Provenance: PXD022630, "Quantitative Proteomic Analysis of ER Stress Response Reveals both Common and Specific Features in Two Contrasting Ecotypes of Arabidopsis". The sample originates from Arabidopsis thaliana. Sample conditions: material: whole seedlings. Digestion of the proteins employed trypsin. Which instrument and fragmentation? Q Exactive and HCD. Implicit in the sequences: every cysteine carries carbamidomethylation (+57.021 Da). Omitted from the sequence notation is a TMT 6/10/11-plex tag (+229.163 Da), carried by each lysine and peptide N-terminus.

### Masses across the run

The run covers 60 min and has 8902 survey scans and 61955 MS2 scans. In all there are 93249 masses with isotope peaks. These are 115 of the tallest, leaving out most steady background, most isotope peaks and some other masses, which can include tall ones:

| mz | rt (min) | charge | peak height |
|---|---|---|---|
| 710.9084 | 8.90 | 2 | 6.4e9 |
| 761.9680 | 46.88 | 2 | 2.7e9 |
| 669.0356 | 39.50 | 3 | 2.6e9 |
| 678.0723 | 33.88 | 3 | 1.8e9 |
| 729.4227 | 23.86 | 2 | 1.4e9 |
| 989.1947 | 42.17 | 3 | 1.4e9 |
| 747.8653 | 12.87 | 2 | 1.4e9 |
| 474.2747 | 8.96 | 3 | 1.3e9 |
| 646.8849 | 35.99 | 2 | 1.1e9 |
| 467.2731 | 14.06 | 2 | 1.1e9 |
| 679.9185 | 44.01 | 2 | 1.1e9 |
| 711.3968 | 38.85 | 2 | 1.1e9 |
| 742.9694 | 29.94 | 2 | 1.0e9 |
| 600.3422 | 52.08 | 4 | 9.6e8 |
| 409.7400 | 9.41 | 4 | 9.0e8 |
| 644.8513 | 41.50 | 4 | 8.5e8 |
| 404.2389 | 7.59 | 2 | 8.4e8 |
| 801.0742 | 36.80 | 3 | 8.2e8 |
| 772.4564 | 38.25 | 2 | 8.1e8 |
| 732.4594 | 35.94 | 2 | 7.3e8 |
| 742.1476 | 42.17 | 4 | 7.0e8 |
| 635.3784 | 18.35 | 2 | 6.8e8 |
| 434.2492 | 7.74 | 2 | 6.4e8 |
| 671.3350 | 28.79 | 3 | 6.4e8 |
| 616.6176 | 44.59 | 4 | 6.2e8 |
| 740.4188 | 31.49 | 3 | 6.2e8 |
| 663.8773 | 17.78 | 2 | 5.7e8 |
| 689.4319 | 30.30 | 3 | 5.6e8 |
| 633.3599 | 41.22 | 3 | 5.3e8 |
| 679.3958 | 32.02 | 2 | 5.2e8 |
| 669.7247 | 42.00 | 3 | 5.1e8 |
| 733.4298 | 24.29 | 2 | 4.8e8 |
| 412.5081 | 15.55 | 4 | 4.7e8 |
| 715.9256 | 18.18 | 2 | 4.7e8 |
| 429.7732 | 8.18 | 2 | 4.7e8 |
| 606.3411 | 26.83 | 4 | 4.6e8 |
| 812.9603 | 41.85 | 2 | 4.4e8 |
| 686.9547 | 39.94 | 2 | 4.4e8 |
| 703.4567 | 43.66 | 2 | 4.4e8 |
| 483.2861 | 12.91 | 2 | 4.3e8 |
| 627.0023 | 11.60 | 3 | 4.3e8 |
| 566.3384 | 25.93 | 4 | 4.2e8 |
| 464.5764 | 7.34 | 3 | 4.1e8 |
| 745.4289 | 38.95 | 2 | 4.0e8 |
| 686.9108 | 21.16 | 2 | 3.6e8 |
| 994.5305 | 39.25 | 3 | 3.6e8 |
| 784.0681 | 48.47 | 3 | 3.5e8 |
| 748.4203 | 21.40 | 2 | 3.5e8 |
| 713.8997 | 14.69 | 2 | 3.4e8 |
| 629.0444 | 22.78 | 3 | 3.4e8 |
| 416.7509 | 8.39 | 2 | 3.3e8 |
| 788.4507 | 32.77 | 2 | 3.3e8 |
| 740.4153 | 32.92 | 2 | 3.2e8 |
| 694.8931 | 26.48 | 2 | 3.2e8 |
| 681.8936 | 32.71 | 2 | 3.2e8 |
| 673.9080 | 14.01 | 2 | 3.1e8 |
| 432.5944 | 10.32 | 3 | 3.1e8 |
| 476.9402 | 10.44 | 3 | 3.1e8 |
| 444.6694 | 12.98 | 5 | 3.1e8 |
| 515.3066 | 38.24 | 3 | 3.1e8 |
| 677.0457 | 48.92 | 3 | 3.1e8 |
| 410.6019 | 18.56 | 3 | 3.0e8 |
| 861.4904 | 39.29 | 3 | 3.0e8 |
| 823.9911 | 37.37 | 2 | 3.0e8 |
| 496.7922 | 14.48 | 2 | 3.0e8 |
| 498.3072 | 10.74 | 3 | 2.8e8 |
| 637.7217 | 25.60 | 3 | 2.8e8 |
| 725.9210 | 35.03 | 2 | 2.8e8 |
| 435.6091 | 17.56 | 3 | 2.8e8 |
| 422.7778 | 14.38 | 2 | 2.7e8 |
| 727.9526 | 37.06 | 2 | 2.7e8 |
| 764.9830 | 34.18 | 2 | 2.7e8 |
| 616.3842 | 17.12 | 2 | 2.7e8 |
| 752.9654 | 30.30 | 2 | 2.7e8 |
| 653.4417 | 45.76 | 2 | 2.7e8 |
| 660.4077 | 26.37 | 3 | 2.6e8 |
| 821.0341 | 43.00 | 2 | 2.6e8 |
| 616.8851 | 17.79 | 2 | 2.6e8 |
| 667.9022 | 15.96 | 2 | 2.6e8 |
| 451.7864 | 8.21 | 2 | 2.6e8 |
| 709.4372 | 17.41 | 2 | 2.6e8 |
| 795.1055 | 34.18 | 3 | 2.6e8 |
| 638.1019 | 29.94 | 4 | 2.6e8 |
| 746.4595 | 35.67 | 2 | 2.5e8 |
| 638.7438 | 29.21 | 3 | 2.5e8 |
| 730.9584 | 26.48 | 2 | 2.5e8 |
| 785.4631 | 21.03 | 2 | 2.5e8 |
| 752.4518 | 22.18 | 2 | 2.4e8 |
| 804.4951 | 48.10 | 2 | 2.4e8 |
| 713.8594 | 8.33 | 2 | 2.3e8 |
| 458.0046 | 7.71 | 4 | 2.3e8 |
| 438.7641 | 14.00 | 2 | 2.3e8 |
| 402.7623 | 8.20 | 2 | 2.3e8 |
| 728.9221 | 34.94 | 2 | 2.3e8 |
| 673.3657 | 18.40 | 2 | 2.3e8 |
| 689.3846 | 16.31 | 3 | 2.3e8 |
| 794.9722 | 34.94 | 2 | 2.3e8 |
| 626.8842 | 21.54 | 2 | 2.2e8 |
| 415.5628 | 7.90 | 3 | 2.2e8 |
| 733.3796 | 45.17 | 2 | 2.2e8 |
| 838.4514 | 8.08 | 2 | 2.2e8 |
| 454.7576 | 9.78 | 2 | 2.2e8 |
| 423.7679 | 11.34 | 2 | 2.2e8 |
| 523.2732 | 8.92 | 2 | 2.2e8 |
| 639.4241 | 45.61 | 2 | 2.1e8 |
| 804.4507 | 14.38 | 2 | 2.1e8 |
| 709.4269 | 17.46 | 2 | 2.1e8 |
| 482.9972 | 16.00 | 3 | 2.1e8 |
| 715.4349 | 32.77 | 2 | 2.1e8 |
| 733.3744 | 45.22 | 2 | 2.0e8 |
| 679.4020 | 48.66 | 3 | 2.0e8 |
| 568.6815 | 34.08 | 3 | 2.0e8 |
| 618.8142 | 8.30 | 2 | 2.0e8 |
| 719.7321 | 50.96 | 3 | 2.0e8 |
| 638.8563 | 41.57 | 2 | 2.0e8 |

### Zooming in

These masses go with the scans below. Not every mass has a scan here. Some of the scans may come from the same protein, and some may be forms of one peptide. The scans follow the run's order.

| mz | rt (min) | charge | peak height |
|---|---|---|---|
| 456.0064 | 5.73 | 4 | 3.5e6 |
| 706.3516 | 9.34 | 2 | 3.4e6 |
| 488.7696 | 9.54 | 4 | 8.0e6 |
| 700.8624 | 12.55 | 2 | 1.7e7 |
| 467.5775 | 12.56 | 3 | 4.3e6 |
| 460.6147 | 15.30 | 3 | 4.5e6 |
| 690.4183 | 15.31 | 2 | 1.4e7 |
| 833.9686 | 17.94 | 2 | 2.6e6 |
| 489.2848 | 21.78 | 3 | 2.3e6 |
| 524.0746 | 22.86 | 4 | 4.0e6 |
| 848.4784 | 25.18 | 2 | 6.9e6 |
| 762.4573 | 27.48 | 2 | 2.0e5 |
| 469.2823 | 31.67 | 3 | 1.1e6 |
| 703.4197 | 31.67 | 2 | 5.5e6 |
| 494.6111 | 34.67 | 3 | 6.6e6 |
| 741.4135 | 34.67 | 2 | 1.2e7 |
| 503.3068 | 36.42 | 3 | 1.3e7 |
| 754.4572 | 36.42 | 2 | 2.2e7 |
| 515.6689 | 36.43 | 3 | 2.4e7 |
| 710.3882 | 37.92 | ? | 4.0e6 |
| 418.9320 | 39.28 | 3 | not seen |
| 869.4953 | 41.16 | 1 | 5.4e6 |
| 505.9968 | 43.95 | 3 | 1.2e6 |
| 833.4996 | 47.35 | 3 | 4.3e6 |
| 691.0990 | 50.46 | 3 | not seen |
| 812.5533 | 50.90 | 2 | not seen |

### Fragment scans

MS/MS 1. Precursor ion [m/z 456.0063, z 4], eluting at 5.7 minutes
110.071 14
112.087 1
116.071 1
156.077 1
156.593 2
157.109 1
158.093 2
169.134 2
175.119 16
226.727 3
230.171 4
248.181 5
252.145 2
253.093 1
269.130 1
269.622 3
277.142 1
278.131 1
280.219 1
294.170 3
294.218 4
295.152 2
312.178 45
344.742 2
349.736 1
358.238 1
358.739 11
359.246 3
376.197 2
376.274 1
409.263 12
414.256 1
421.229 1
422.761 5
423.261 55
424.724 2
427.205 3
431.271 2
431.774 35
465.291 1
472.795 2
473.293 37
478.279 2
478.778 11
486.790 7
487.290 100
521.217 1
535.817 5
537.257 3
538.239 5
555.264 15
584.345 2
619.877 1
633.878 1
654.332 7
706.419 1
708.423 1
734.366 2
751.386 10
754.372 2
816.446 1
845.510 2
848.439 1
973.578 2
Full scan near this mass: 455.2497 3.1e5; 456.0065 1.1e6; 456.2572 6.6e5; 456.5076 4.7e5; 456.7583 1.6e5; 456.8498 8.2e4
Marked peaks: 110.071 [imm. H]; 112.087 [imm. R-NH3]; 156.593 [y2^2]; 157.109 [y1-H2O]; 158.093 [y1-NH3]; 175.119 [y1]; 230.171 [intact tag]; 253.093 [internal DH]; 269.130 [y4-H2O^2]; 269.622 [y4-NH3^2]; 277.142 [y9^4]; 294.170 [y2-H2O]; 294.218 [b1^2]; 295.152 [y2-NH3]; 312.178 [y2]; 349.736 [b2-H2O^2]; 358.739 [b2^2]; 359.246 [b2^2+i]; 376.197 [y6^2]; 414.256 [b3-H2O^2]; 423.261 [b3^2]; 424.724 [y7^2]; 427.205 [y3]; 478.778 [b4-NH3^2]; 487.290 [b4^2]; 535.817 [b5^2]; 537.257 [y4-H2O]; 538.239 [y4-NH3]; 555.264 [y4]; 584.345 [b6^2]; 633.878 [b7^2]; 654.332 [y5]; 734.366 [y6-NH3]; 751.386 [y6]; 845.510 [b3]; 848.439 [y7]; 973.578 [b4]
Call: KEEQPPVQDHR, fairly high, 90%
Source protein: Mitochondrial intermembrane space import and assembly protein 40 homolog (MIA40, Q8GYJ4)

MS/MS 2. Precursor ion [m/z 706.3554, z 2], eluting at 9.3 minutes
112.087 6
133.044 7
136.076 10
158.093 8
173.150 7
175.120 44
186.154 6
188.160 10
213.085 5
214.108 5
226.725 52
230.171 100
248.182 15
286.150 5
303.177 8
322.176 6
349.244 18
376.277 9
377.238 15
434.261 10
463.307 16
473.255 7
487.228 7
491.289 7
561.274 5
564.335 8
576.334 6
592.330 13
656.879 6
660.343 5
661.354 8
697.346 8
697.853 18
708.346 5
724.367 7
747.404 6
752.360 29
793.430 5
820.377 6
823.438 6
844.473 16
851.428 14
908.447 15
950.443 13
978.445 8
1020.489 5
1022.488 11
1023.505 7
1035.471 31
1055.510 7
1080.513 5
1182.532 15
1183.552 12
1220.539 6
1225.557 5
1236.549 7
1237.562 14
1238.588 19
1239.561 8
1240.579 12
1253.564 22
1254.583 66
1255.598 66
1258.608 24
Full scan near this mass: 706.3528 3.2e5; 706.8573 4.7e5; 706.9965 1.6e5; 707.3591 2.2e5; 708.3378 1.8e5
Marked peaks: 112.087 [imm. R-NH3]; 133.044 [imm. C(cam)]; 158.093 [y1-NH3]; 175.120 [y1]; 230.171 [intact tag]; 286.150 [y2-NH3]; 303.177 [y2]; 349.244 [a1]; 377.238 [b1]; 434.261 [b2]; 487.228 [y4-NH3]; 491.289 [b3]; 561.274 [y5]; 564.335 [a4]; 592.330 [b4]; 660.343 [y6]; 697.346 [prec-H2O^2]; 724.367 [a5]; 752.360 [b5]; 820.377 [y7]; 823.438 [a6]; 851.428 [b6]; 908.447 [b7]; 978.445 [y9]; 1022.488 [b8]; 1023.505 [b8+i]; 1035.471 [y10]; 1220.539 [b10-NH3]
Call: FGGTCVGNSQR, high, 99%
Source protein: Bifunctional aspartokinase/homoserine dehydrogenase 2, chloroplastic (AKHSDH2, O81852)

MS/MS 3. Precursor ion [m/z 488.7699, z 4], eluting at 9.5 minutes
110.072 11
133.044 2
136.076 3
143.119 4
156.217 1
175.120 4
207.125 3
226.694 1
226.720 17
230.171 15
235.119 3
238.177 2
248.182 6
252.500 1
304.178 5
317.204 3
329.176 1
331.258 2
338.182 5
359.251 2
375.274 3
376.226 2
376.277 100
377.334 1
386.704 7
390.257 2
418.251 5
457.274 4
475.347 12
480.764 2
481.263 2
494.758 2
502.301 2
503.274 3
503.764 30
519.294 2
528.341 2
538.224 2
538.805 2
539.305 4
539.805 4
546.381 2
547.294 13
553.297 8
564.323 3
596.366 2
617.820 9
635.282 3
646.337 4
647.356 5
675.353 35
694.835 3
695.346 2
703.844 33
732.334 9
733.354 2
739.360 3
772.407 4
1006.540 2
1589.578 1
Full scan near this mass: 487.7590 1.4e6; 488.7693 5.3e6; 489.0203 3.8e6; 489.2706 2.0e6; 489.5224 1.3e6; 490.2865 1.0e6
Marked peaks: 110.072 [imm. H]; 207.125 [internal PH-CO]; 230.171 [intact tag]; 235.119 [internal PH]; 238.177 [y2^2]; 317.204 [b1]; 359.251 [y1-NH3]; 376.277 [y1]; 390.257 [a2]; 418.251 [b2]; 475.347 [y2]; 494.758 [b7-H2O^2]; 503.764 [b7^2]; 519.294 [a3]; 546.381 [y3]; 547.294 [b3]; 553.297 [b8^2]; 617.820 [b9^2]; 635.282 [internal PHVEGD]; 646.337 [b10^2]; 647.356 [a4]; 675.353 [b4]; 694.835 [b11-H2O^2]; 695.346 [b11-H2O^2+i]; 703.844 [b11^2]; 739.360 [b12^2]; 772.407 [b5]
Call: STEQPPHVEGDAVK, high, 99%
Source protein: Chloroplast stem-loop binding protein of 41 kDa a, chloroplastic (CSP41A, Q9LYA9)

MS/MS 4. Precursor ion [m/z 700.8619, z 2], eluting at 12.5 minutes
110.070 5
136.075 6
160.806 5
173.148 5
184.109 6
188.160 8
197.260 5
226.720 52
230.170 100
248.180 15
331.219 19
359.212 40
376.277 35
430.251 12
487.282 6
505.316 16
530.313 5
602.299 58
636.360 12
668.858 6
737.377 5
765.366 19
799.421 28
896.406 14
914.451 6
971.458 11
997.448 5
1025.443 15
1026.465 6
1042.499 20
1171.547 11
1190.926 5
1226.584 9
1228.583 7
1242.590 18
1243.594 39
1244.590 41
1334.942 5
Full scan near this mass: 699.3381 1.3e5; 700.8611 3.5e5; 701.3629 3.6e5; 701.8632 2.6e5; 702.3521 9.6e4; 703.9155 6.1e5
Marked peaks: 136.075 [imm. Y]; 230.170 [intact tag]; 331.219 [a1]; 359.212 [b1]; 376.277 [y1]; 430.251 [b2]; 505.316 [y2]; 602.299 [b4]; 636.360 [y3]; 737.377 [a5]; 765.366 [b5]; 799.421 [y4]; 896.406 [b6]; 914.451 [y5]; 971.458 [y6]; 997.448 [a7]; 1025.443 [b7]; 1042.499 [y7]
Call: EAGDYMEK, fairly high, 90%
Source protein: Dimethylallyl, adenosine tRNA methylthiotransferase (At1g62780, Q8VY70)

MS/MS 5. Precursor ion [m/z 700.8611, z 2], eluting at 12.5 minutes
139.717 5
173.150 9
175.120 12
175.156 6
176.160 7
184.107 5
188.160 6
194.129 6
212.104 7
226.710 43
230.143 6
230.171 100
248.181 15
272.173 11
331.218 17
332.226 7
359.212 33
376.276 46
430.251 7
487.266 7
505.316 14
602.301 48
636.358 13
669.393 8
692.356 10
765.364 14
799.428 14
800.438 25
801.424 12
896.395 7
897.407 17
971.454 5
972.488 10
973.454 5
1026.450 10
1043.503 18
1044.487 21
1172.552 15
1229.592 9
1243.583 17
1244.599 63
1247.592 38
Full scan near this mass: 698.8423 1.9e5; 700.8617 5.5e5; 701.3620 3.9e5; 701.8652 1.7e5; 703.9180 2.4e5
The same precursor as scan 4 and at about the same time. Recurring here: that scan's b4, b5, b6, y1, y2, y3, y4 and y6.
Marked peaks: 230.171 [intact tag]; 331.218 [a1]; 332.226 [a1+i]; 359.212 [b1]; 376.276 [y1]; 430.251 [b2]; 487.266 [b3]; 505.316 [y2]; 602.301 [b4]; 636.358 [y3]; 692.356 [prec-NH3^2]; 765.364 [b5]; 799.428 [y4]; 896.395 [b6]; 897.407 [y5-NH3]; 971.454 [y6]
Call: EAGDYMEK, fairly high, 90%
Source protein: Dimethylallyl, adenosine tRNA methylthiotransferase (At1g62780, Q8VY70)

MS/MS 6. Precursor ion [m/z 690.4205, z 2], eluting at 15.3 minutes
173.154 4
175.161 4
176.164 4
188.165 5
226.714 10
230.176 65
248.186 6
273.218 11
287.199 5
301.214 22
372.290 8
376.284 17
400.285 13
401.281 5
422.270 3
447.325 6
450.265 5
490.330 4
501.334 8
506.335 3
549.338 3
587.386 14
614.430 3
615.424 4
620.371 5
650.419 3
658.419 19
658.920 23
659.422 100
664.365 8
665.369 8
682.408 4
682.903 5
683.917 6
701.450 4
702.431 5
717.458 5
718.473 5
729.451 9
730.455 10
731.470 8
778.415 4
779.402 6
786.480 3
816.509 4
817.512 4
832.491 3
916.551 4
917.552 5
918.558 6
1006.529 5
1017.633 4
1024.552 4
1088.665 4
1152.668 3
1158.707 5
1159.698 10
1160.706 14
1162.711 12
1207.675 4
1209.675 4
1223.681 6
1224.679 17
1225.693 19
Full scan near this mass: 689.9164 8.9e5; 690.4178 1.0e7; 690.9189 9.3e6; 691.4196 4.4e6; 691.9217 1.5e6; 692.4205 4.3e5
Marked peaks: 230.176 [intact tag]; 273.218 [a1]; 301.214 [b1]; 372.290 [a2]; 376.284 [y1]; 400.285 [b2]; 401.281 [b2+i]; 447.325 [y2]; 501.334 [b3]; 587.386 [y4-CH4SO]; 658.419 [prec-CH4SO^2]; 658.920 [prec-CH4SO^2+i]; 701.450 [a5]; 729.451 [b5]; 786.480 [b6]; 916.551 [y7-CH4SO]
Call: AVTLDGM[Oxidation]AK, high, 99%
Source protein: Chloroplast stem-loop binding protein of 41 kDa a, chloroplastic (CSP41A, Q9LYA9)

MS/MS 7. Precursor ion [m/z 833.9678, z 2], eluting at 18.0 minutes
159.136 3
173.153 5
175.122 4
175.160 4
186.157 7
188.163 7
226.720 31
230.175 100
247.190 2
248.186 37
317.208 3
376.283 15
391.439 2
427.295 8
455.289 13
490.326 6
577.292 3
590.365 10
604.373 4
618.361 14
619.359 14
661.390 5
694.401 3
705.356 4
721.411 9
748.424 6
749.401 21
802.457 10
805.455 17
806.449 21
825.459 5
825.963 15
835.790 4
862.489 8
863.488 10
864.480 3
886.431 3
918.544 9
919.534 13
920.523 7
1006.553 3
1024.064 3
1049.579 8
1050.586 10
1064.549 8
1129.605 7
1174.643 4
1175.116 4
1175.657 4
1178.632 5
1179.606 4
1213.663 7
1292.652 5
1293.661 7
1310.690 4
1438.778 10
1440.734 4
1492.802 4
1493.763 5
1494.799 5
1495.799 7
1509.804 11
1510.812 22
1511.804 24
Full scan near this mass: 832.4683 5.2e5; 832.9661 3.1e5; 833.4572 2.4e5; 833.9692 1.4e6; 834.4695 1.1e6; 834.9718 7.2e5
Marked peaks: 230.175 [intact tag]; 376.283 [y1]; 427.295 [a2]; 455.289 [b2]; 490.326 [y2]; 590.365 [a3]; 604.373 [y3]; 618.361 [b3]; 661.390 [y4]; 721.411 [a4]; 748.424 [y5]; 749.401 [b4]; 805.455 [y6]; 825.459 [prec-NH3^2]; 862.489 [b5]; 918.544 [y7]; 1006.553 [b7]; 1049.579 [y8]; 1050.586 [y8+i]
Call: PQYMIGSGNNK, high, 99%
Source protein: Chloroplast stem-loop binding protein of 41 kDa a, chloroplastic (CSP41A, Q9LYA9)

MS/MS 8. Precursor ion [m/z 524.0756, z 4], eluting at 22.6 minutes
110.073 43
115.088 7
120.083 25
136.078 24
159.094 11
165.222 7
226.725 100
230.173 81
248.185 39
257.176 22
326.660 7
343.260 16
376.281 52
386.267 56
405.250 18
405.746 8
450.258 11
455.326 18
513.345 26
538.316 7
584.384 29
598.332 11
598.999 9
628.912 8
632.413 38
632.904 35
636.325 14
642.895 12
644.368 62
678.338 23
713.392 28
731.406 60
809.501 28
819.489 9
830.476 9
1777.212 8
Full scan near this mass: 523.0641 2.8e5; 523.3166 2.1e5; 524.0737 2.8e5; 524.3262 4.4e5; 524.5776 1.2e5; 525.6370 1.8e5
Marked peaks: 110.073 [imm. H]; 159.094 [imm. W]; 230.173 [intact tag]; 257.176 [y2^2]; 343.260 [b1]; 376.281 [y1]; 405.250 [y5^2]; 405.746 [y5^2+i]; 455.326 [internal PK]; 513.345 [y2]; 584.384 [y3]; 632.413 [y7^2]; 632.904 [y7^2+i]; 642.895 [b7^2]; 644.368 [b3]; 713.392 [b4-H2O]; 731.406 [b4]; 809.501 [y5]; 830.476 [b5]
Call: IWDSVPKPQAHK, high, 99%
Source protein: Protein ROOT HAIR DEFECTIVE 3 (RHD3, P93042)

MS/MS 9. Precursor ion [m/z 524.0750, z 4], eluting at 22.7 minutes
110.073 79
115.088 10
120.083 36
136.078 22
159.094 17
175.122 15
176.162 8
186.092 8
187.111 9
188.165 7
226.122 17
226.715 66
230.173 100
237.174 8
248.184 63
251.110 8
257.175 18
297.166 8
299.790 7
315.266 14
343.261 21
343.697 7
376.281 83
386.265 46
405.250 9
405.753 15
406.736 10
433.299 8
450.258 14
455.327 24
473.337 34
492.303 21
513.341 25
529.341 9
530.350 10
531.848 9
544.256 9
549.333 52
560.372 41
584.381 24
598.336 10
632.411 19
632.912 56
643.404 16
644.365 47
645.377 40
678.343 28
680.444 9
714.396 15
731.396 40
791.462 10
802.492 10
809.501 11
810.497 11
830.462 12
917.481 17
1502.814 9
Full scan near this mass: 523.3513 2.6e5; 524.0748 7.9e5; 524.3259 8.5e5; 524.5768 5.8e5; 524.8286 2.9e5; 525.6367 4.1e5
Same precursor as scan 8 and at about the same time. Recurring here: scan 8's b5, y1, y2, y2^2, y3, y5, y5^2 and y7^2.
Marked peaks: 110.073 [imm. H]; 159.094 [imm. W]; 230.173 [intact tag]; 257.175 [y2^2]; 315.266 [a1]; 343.261 [b1]; 376.281 [y1]; 405.250 [y5^2]; 513.341 [y2]; 529.341 [b2]; 584.381 [y3]; 632.411 [y7^2]; 644.365 [b3]; 645.377 [b3+i]; 680.444 [internal PKPQ]; 731.396 [b4]; 809.501 [y5]; 810.497 [y5+i]; 830.462 [b5]
Call: IWDSVPKPQAHK, high, 99%
Source protein: Protein ROOT HAIR DEFECTIVE 3 (RHD3, P93042)

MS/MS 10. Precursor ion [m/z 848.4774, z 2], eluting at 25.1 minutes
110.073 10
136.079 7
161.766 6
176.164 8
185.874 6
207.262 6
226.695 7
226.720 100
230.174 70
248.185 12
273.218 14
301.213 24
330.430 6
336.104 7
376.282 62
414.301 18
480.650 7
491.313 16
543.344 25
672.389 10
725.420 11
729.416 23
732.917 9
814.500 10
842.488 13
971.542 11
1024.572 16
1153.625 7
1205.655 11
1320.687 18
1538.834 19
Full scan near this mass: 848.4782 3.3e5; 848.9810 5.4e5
Marked peaks: 136.079 [imm. Y]; 230.174 [intact tag]; 273.218 [a1]; 301.213 [b1]; 376.282 [y1]; 414.301 [b2]; 491.313 [y2]; 543.344 [b3]; 672.389 [b4]; 725.420 [y4]; 729.416 [b5]; 814.500 [a6]; 842.488 [b6]; 971.542 [b7]; 1024.572 [y7]; 1153.625 [y8]; 1205.655 [b9]; 1320.687 [b10]
Call: ALEEGIEAYDK, high, 99%
Source protein: Dimethylallyl, adenosine tRNA methylthiotransferase (At1g62780, Q8VY70)

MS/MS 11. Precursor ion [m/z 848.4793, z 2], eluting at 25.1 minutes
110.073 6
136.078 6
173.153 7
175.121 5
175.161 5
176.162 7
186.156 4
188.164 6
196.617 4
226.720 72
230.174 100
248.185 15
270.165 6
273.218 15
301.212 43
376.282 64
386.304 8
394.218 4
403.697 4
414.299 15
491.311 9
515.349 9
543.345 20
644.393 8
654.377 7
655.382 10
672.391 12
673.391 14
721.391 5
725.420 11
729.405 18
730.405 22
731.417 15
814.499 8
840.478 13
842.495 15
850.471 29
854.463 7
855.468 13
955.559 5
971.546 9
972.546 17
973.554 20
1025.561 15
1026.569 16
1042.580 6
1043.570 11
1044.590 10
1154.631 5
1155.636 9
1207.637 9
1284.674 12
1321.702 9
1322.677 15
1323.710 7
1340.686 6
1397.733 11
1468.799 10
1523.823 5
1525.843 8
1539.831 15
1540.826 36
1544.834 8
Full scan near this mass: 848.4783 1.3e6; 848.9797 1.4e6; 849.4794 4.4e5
The same precursor as scan 10 and at about the same time. Recurring here: scan 10's b3, b4, b5, b6, b7, y1, y2 and y4.
Marked peaks: 136.078 [imm. Y]; 230.174 [intact tag]; 273.218 [a1]; 301.212 [b1]; 376.282 [y1]; 386.304 [a2]; 414.299 [b2]; 491.311 [y2]; 515.349 [a3]; 543.345 [b3]; 644.393 [a4]; 654.377 [y3]; 672.391 [b4]; 725.420 [y4]; 729.405 [b5]; 814.499 [a6]; 842.495 [b6]; 854.463 [y5]; 971.546 [b7]; 1042.580 [b8]
Call: ALEEGIEAYDK, high, 99%
Source protein: Dimethylallyl, adenosine tRNA methylthiotransferase (At1g62780, Q8VY70)

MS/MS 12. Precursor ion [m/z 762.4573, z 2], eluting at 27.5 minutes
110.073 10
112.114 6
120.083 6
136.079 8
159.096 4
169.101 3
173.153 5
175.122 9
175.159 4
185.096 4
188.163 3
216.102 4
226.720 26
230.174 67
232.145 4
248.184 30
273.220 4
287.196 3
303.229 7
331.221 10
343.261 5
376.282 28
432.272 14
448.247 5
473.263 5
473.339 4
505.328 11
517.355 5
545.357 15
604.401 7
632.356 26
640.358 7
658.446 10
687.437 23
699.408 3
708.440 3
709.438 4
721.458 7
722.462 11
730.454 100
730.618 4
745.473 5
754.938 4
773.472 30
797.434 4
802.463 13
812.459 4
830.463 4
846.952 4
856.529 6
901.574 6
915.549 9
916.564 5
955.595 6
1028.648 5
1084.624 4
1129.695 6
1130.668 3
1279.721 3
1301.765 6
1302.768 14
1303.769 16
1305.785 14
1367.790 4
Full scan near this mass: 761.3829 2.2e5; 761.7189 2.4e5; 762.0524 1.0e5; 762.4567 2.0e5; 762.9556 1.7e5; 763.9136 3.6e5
Marked peaks: 230.174 [intact tag]; 303.229 [a1]; 331.221 [b1]; 376.282 [y1]; 432.272 [b2]; 505.328 [y2]; 517.355 [a3]; 545.357 [b3]; 604.401 [y3]; 658.446 [b4]; 687.437 [y4-CH4SO]; 730.454 [prec-CH4SO^2]; 745.473 [a5]; 773.472 [b5]; 802.463 [y5-CH4SO]; 915.549 [y6-CH4SO]; 916.564 [y6-CH4SO+i]; 1028.648 [y7-CH4SO]; 1084.624 [b8-CH4SO]; 1129.695 [y8-CH4SO]
Call: TTLLDM[Oxidation]VEK, high, 99%
Source protein: Dimethylallyl, adenosine tRNA methylthiotransferase (At1g62780, Q8VY70)

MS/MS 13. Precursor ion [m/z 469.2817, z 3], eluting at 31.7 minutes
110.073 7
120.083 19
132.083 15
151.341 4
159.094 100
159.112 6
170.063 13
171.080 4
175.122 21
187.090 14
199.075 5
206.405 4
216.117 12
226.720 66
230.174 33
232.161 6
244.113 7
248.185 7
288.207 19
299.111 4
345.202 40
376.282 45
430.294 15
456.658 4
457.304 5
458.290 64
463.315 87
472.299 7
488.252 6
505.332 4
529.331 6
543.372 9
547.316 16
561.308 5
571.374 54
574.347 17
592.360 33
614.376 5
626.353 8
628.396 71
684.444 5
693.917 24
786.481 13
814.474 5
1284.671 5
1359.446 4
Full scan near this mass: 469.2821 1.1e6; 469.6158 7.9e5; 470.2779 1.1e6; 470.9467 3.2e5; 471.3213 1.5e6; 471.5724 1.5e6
Marked peaks: 159.094 [imm. W]; 216.117 [internal GW-CO]; 230.174 [intact tag]; 232.161 [y2^2]; 244.113 [internal GW]; 345.202 [b1]; 376.282 [y1]; 430.294 [a2]; 458.290 [b2]; 463.315 [y2]; 571.374 [b3]; 574.347 [y3-H2O]; 592.360 [y3]; 628.396 [b4]; 786.481 [a5]; 814.474 [b5]
Call: DLLGWESK, high, 99%
Source protein: Chloroplast stem-loop binding protein of 41 kDa a, chloroplastic (CSP41A, Q9LYA9)

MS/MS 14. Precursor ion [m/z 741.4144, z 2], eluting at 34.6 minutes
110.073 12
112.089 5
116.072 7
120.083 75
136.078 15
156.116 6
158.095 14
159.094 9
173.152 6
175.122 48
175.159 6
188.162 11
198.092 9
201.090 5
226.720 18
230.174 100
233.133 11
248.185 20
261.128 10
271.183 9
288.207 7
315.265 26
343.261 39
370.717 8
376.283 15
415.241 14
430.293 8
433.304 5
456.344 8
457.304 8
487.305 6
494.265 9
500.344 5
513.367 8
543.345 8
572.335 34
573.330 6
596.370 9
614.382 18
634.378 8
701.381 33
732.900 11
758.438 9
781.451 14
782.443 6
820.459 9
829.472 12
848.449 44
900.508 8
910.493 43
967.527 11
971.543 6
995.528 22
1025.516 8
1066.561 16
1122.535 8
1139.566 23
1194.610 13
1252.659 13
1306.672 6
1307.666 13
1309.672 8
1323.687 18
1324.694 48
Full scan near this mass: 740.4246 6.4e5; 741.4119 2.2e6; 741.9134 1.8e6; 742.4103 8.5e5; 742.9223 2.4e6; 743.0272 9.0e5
Marked peaks: 112.089 [imm. R-NH3]; 120.083 [imm. F]; 158.095 [y1-NH3]; 175.122 [y1]; 230.174 [intact tag]; 271.183 [y2-NH3]; 288.207 [y2]; 315.265 [a1]; 343.261 [b1]; 457.304 [b2]; 487.305 [y4]; 572.335 [b3]; 573.330 [b3+i]; 634.378 [y5]; 701.381 [b4]; 732.900 [prec-NH3^2]; 781.451 [y6]; 782.443 [y6+i]; 820.459 [a5]; 848.449 [b5]; 910.493 [y7]; 967.527 [a6]; 995.528 [b6]; 1025.516 [y8]; 1066.561 [b7]; 1122.535 [y9-NH3]; 1139.566 [y9]; 1194.610 [b8]
Call: LNDEFFAQIR, high, 99%
Source protein: Dimethylallyl, adenosine tRNA methylthiotransferase (At1g62780, Q8VY70)

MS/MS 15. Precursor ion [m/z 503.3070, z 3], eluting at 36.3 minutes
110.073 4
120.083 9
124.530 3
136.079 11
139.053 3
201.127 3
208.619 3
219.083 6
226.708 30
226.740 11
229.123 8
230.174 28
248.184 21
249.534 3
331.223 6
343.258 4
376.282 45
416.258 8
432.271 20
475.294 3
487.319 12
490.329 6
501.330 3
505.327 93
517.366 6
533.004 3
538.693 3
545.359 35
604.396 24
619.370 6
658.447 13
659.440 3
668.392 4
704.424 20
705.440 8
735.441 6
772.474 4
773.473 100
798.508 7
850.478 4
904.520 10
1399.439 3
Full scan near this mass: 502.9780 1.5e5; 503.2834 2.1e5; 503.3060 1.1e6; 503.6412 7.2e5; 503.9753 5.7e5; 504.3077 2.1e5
Relative to scan 12, the neutral mass is about 16.00 Da lighter. Recurring here: scan 12's b1, b2, b3, b4, b5, y1, y2 and y3.
Marked peaks: 201.127 [internal LD-CO]; 229.123 [internal LD]; 230.174 [intact tag]; 331.223 [b1]; 376.282 [y1]; 432.271 [b2]; 487.319 [y2-H2O]; 505.327 [y2]; 517.366 [a3]; 545.359 [b3]; 604.396 [y3]; 658.447 [b4]; 659.440 [b4+i]; 735.441 [y4]; 773.473 [b5]; 850.478 [y5]; 904.520 [b6]
Call: TTLLDMVEK, high, 99%
Source protein: Dimethylallyl, adenosine tRNA methylthiotransferase (At1g62780, Q8VY70)

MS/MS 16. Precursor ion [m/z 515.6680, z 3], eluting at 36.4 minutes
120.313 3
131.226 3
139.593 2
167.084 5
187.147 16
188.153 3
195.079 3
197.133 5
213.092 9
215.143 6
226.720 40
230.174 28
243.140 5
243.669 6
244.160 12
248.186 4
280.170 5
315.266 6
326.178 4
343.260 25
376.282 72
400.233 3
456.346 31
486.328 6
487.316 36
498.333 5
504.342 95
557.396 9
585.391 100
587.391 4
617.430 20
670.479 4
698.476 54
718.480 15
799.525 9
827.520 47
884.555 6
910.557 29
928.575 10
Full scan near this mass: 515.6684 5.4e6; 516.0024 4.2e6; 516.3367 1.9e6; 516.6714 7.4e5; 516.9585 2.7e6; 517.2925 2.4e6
Marked peaks: 187.147 [internal TL-CO]; 188.153 [internal TL-CO+i]; 197.133 [internal TL-H2O]; 215.143 [internal TL]; 230.174 [intact tag]; 243.140 [internal IE]; 244.160 [y2-NH3^2]; 315.266 [a1]; 343.260 [b1]; 376.282 [y1]; 456.346 [b2]; 486.328 [y2-H2O]; 487.316 [y2-NH3]; 504.342 [y2]; 557.396 [a3]; 585.391 [b3]; 617.430 [y3]; 670.479 [a4]; 698.476 [b4]; 718.480 [y4]; 799.525 [a5]; 827.520 [b5]; 910.557 [b6-H2O]; 928.575 [b6]
Call: LIELETLQK, high, 99%
Source protein: Dimethylallyl, adenosine tRNA methylthiotransferase (At1g62780, Q8VY70)

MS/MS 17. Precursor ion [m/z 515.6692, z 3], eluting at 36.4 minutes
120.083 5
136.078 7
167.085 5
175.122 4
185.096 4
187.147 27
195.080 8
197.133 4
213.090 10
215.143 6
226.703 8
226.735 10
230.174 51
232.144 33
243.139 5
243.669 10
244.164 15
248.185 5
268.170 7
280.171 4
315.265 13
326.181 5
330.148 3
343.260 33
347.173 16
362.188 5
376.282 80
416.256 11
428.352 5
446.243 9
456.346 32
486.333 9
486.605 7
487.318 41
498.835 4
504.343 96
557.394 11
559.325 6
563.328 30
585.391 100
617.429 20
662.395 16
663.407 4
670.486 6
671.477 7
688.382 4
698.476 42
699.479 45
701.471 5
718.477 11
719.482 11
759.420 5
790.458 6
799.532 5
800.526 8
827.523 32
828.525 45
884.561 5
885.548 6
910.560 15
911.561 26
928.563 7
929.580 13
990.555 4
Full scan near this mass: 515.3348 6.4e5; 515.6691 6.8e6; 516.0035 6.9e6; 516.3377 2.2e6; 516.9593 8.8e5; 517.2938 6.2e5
The same precursor as scan 16 and at about the same time. Recurring here: scan 16's b3, b4, b5, b6, y1, y2, y3 and y4.
Marked peaks: 187.147 [internal TL-CO]; 197.133 [internal TL-H2O]; 215.143 [internal TL]; 230.174 [intact tag]; 243.139 [internal IE]; 244.164 [y2-NH3^2]; 315.265 [a1]; 343.260 [b1]; 376.282 [y1]; 428.352 [a2]; 456.346 [b2]; 486.333 [y2-H2O]; 487.318 [y2-NH3]; 504.343 [y2]; 557.394 [a3]; 585.391 [b3]; 617.429 [y3]; 670.486 [a4]; 698.476 [b4]; 718.477 [y4]; 799.532 [a5]; 827.523 [b5]; 910.560 [b6-H2O]; 928.563 [b6]
Call: LIELETLQK, high, 99%
Source protein: Dimethylallyl, adenosine tRNA methylthiotransferase (At1g62780, Q8VY70)

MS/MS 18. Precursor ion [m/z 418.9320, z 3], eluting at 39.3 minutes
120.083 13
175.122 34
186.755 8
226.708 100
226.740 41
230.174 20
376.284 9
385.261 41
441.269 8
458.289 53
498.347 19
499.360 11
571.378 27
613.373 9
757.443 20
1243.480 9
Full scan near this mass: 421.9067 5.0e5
Marked peaks: 175.122 [y1]; 230.174 [intact tag]; 385.261 [y3]; 458.289 [b2]; 498.347 [y4]; 571.378 [b3]; 613.373 [y5]; 757.443 [b5]
Call: LDLADLPIR, high, 99%
Source protein: Bifunctional aspartokinase/homoserine dehydrogenase 2, chloroplastic (AKHSDH2, O81852)

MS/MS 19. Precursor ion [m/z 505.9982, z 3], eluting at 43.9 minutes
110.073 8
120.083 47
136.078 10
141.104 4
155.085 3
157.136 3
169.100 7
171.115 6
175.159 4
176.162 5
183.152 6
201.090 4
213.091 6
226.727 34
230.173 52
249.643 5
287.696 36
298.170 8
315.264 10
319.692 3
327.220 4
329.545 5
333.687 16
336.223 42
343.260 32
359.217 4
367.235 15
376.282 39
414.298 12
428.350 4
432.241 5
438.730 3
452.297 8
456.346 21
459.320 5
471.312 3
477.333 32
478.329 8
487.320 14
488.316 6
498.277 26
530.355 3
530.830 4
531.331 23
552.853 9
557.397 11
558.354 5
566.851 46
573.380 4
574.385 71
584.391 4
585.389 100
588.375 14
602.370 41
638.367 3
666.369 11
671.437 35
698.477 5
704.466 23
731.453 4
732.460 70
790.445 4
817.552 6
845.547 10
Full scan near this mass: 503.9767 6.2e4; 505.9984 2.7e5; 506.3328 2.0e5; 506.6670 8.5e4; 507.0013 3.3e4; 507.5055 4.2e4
Marked peaks: 120.083 [imm. F]; 230.173 [intact tag]; 287.696 [y3^2]; 315.264 [a1]; 327.220 [y4-H2O^2]; 336.223 [y4^2]; 343.260 [b1]; 376.282 [y1]; 428.350 [a2]; 456.346 [b2]; 459.320 [y2-H2O]; 477.333 [y2]; 478.329 [y2+i]; 530.830 [y7^2]; 557.397 [a3]; 574.385 [y3]; 585.389 [b3]; 671.437 [y4]; 704.466 [a4]; 732.460 [b4]; 817.552 [a5]; 845.547 [b5]
Call: LLEFLPPTK, high, 99%
Source protein: hypothetical protein (AT9943_LOCUS4660, A0A7G2E065)

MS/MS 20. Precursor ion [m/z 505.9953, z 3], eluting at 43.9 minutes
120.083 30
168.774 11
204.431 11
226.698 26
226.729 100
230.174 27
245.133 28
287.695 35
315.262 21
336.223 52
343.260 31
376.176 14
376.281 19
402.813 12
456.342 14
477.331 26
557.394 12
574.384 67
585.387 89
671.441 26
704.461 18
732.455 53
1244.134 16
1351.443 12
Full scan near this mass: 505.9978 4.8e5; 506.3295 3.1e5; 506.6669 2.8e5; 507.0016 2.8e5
The same precursor as scan 19 and at about the same time. The peaks in common include that scan's b3, b4, y1, y2, y3, y3^2, y4 and y4^2.
Marked peaks: 120.083 [imm. F]; 230.174 [intact tag]; 287.695 [y3^2]; 315.262 [a1]; 336.223 [y4^2]; 343.260 [b1]; 376.281 [y1]; 456.342 [b2]; 477.331 [y2]; 557.394 [a3]; 574.384 [y3]; 585.387 [b3]; 671.441 [y4]; 704.461 [a4]; 732.455 [b4]
Call: LLEFLPPTK, high, 99%
Source protein: hypothetical protein (AT9943_LOCUS4660, A0A7G2E065)

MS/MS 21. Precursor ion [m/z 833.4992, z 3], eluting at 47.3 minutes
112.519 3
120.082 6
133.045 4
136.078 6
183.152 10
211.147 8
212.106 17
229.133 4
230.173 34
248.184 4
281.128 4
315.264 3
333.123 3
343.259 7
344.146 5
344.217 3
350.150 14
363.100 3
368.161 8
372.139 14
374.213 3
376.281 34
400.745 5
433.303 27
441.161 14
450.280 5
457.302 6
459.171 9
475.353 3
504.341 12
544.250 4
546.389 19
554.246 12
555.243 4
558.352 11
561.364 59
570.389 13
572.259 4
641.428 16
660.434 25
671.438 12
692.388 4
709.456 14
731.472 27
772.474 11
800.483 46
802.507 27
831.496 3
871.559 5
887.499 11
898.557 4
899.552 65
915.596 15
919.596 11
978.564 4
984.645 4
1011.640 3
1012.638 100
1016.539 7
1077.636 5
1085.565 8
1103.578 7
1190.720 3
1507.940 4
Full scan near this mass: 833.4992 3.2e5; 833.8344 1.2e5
Marked peaks: 133.045 [imm. C(cam)]; 183.152 [internal IP-CO]; 211.147 [internal IP]; 212.106 [internal PN]; 230.173 [intact tag]; 315.264 [a1]; 343.259 [b1]; 372.139 [internal PNC]; 376.281 [y1]; 459.171 [internal PNCS]; 504.341 [y2]; 558.352 [b3]; 561.364 [y3]; 572.259 [internal PNCSI]; 660.434 [y4]; 671.438 [b4]; 731.472 [y5]; 800.483 [b5]; 802.507 [y6]; 871.559 [a6]; 899.552 [b6]; 915.596 [y7]; 984.645 [a7]; 1012.638 [b7]
Call: LSQIEVIPNCSILAAVGQK, high, 99%
Source protein: Bifunctional aspartokinase/homoserine dehydrogenase 2, chloroplastic (AKHSDH2, O81852)
Another precursor seems to contribute: NLLAMDESLSCDPLYLGK (3+), giving 433.303 [y2]; 457.302 [b2]; 546.389 [y3]; 570.389 [b3]; 641.428 [b4]; 709.456 [y4]; 772.474 [b5]; 887.499 [b6]; 919.596 [y6]; 1016.539 [b7]; 1103.578 [b8]

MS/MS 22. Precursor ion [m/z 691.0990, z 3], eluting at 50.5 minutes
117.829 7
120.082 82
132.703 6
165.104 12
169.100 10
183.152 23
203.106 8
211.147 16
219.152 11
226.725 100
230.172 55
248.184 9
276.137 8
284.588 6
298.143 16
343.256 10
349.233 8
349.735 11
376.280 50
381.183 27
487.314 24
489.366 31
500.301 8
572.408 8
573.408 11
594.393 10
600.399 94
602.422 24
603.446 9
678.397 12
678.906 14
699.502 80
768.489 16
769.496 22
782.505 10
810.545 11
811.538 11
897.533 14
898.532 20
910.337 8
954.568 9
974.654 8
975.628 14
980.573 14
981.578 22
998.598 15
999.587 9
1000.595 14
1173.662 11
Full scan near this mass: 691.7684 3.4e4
Marked peaks: 120.082 [imm. F]; 169.100 [internal PA]; 183.152 [internal LP-CO]; 211.147 [internal LP]; 230.172 [intact tag]; 276.137 [internal FQ]; 298.143 [internal PAE]; 343.256 [b1]; 376.280 [y1]; 487.314 [b3]; 489.366 [y2]; 572.408 [a4]; 600.399 [b4]; 678.906 [y10-H2O^2]; 699.502 [y4]; 768.489 [b6]; 810.545 [y5-NH3]; 811.538 [y5-NH3+i]; 897.533 [b7]; 980.573 [b8-H2O]; 998.598 [b8]; 999.587 [b8+i]
Call: LSGLPAETVFQPLLK, high, 99%
Source protein: hypothetical protein (AT9943_LOCUS4660, A0A7G2E065)

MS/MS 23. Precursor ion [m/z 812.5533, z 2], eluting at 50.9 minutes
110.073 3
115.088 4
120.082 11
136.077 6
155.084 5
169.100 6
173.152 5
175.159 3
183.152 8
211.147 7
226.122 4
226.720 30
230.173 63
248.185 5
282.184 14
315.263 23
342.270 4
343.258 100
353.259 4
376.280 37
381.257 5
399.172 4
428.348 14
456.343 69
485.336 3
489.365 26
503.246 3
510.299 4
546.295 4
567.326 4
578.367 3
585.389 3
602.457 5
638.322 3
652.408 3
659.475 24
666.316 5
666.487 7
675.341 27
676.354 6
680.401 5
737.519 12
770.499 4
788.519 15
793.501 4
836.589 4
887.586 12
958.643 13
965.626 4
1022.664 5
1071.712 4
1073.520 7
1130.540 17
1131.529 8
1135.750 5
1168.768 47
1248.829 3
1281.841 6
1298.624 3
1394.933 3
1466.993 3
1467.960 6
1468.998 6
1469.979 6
Marked peaks: 183.152 [internal IP-CO]; 211.147 [internal IP]; 230.173 [intact tag]; 282.184 [internal PIA]; 315.263 [a1]; 343.258 [b1]; 376.280 [y1]; 381.257 [internal PIAV]; 428.348 [a2]; 456.343 [b2]; 489.365 [y2]; 510.299 [internal PIAVE]; 567.326 [internal PIAVEG]; 602.457 [y3]; 659.475 [y4]; 666.487 [b4]; 737.519 [b5]; 770.499 [y5-H2O]; 788.519 [y5]; 836.589 [b6]; 887.586 [y6]; 958.643 [y7]; 965.626 [b7]; 1022.664 [b8]; 1071.712 [y8]; 1135.750 [b9]; 1168.768 [y9]; 1248.829 [b10]; 1281.841 [y10]
Call: LIPIAVEGIIK, high, 99%
Source protein: Protein SEED AND ROOT HAIR PROTECTIVE PROTEIN (SRPP, O81417)

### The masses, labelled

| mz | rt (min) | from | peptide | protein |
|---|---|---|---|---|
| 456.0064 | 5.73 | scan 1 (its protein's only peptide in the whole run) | KEEQPPVQDHR | MIA40 (rests on one peptide) |
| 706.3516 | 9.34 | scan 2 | FGGTCVGNSQR | AKHSDH2 |
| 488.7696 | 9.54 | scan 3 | STEQPPHVEGDAVK | CSP41A |
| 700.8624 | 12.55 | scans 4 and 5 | EAGDYMEK | Dimethylallyl, adenosine tRNA methylthiotransferase (Q8VY70) |
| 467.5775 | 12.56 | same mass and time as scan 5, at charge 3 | EAGDYMEK | Dimethylallyl, adenosine tRNA methylthiotransferase (Q8VY70) |
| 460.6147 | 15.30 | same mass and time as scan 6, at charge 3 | AVTLDGM[Oxidation]AK | CSP41A |
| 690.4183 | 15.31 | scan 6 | AVTLDGM[Oxidation]AK | CSP41A |
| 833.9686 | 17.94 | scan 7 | PQYMIGSGNNK | CSP41A |
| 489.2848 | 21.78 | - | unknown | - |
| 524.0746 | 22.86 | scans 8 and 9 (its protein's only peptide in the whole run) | IWDSVPKPQAHK | RHD3 (rests on one peptide) |
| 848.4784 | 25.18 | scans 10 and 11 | ALEEGIEAYDK | Dimethylallyl, adenosine tRNA methylthiotransferase (Q8VY70) |
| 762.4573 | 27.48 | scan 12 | TTLLDM[Oxidation]VEK | Dimethylallyl, adenosine tRNA methylthiotransferase (Q8VY70) |
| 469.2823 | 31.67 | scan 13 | DLLGWESK | CSP41A |
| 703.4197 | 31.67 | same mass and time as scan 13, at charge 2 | DLLGWESK | CSP41A |
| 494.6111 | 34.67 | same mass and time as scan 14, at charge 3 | LNDEFFAQIR | Dimethylallyl, adenosine tRNA methylthiotransferase (Q8VY70) |
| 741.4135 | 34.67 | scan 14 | LNDEFFAQIR | Dimethylallyl, adenosine tRNA methylthiotransferase (Q8VY70) |
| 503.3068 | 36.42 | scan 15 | TTLLDMVEK | Dimethylallyl, adenosine tRNA methylthiotransferase (Q8VY70) |
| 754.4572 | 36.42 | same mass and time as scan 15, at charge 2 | TTLLDMVEK | Dimethylallyl, adenosine tRNA methylthiotransferase (Q8VY70) |
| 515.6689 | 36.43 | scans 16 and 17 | LIELETLQK | Dimethylallyl, adenosine tRNA methylthiotransferase (Q8VY70) |
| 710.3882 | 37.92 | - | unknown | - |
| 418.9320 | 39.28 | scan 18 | LDLADLPIR | AKHSDH2 |
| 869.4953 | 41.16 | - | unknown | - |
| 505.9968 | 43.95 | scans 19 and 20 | LLEFLPPTK | hypothetical protein (A0A7G2E065) |
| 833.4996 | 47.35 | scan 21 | LSQIEVIPNCSILAAVGQK | AKHSDH2 |
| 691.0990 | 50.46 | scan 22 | LSGLPAETVFQPLLK | hypothetical protein (A0A7G2E065) |
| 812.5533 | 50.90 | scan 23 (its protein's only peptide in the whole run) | LIPIAVEGIIK | SRPP (rests on one peptide) |

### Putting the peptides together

- Scans 2, 18 and 21: 3 peptides of Bifunctional aspartokinase/homoserine dehydrogenase 2, chloroplastic (AKHSDH2, O81852). These scans cover residues 94-104, 479-497 and 788-796 of its 916 residues.
- Scans 3, 6, 7 and 13: 4 peptides of Chloroplast stem-loop binding protein of 41 kDa a, chloroplastic (CSP41A, Q9LYA9). These scans cover residues 198-211, 235-245, 305-313 and 357-364 of its 406 residues.
- Scans 4, 5, 10, 11, 12, 14, 15, 16 and 17: 5 peptides of Dimethylallyl, adenosine tRNA methylthiotransferase (At1g62780, Q8VY70). These scans cover residues 115-124, 144-163, 186-194 and 219-226 of its 237 residues.
- Scans 19, 20 and 22: 2 peptides of hypothetical protein (AT9943_LOCUS4660, A0A7G2E065). These scans cover residues 340-354 and 396-404 of its 593 residues.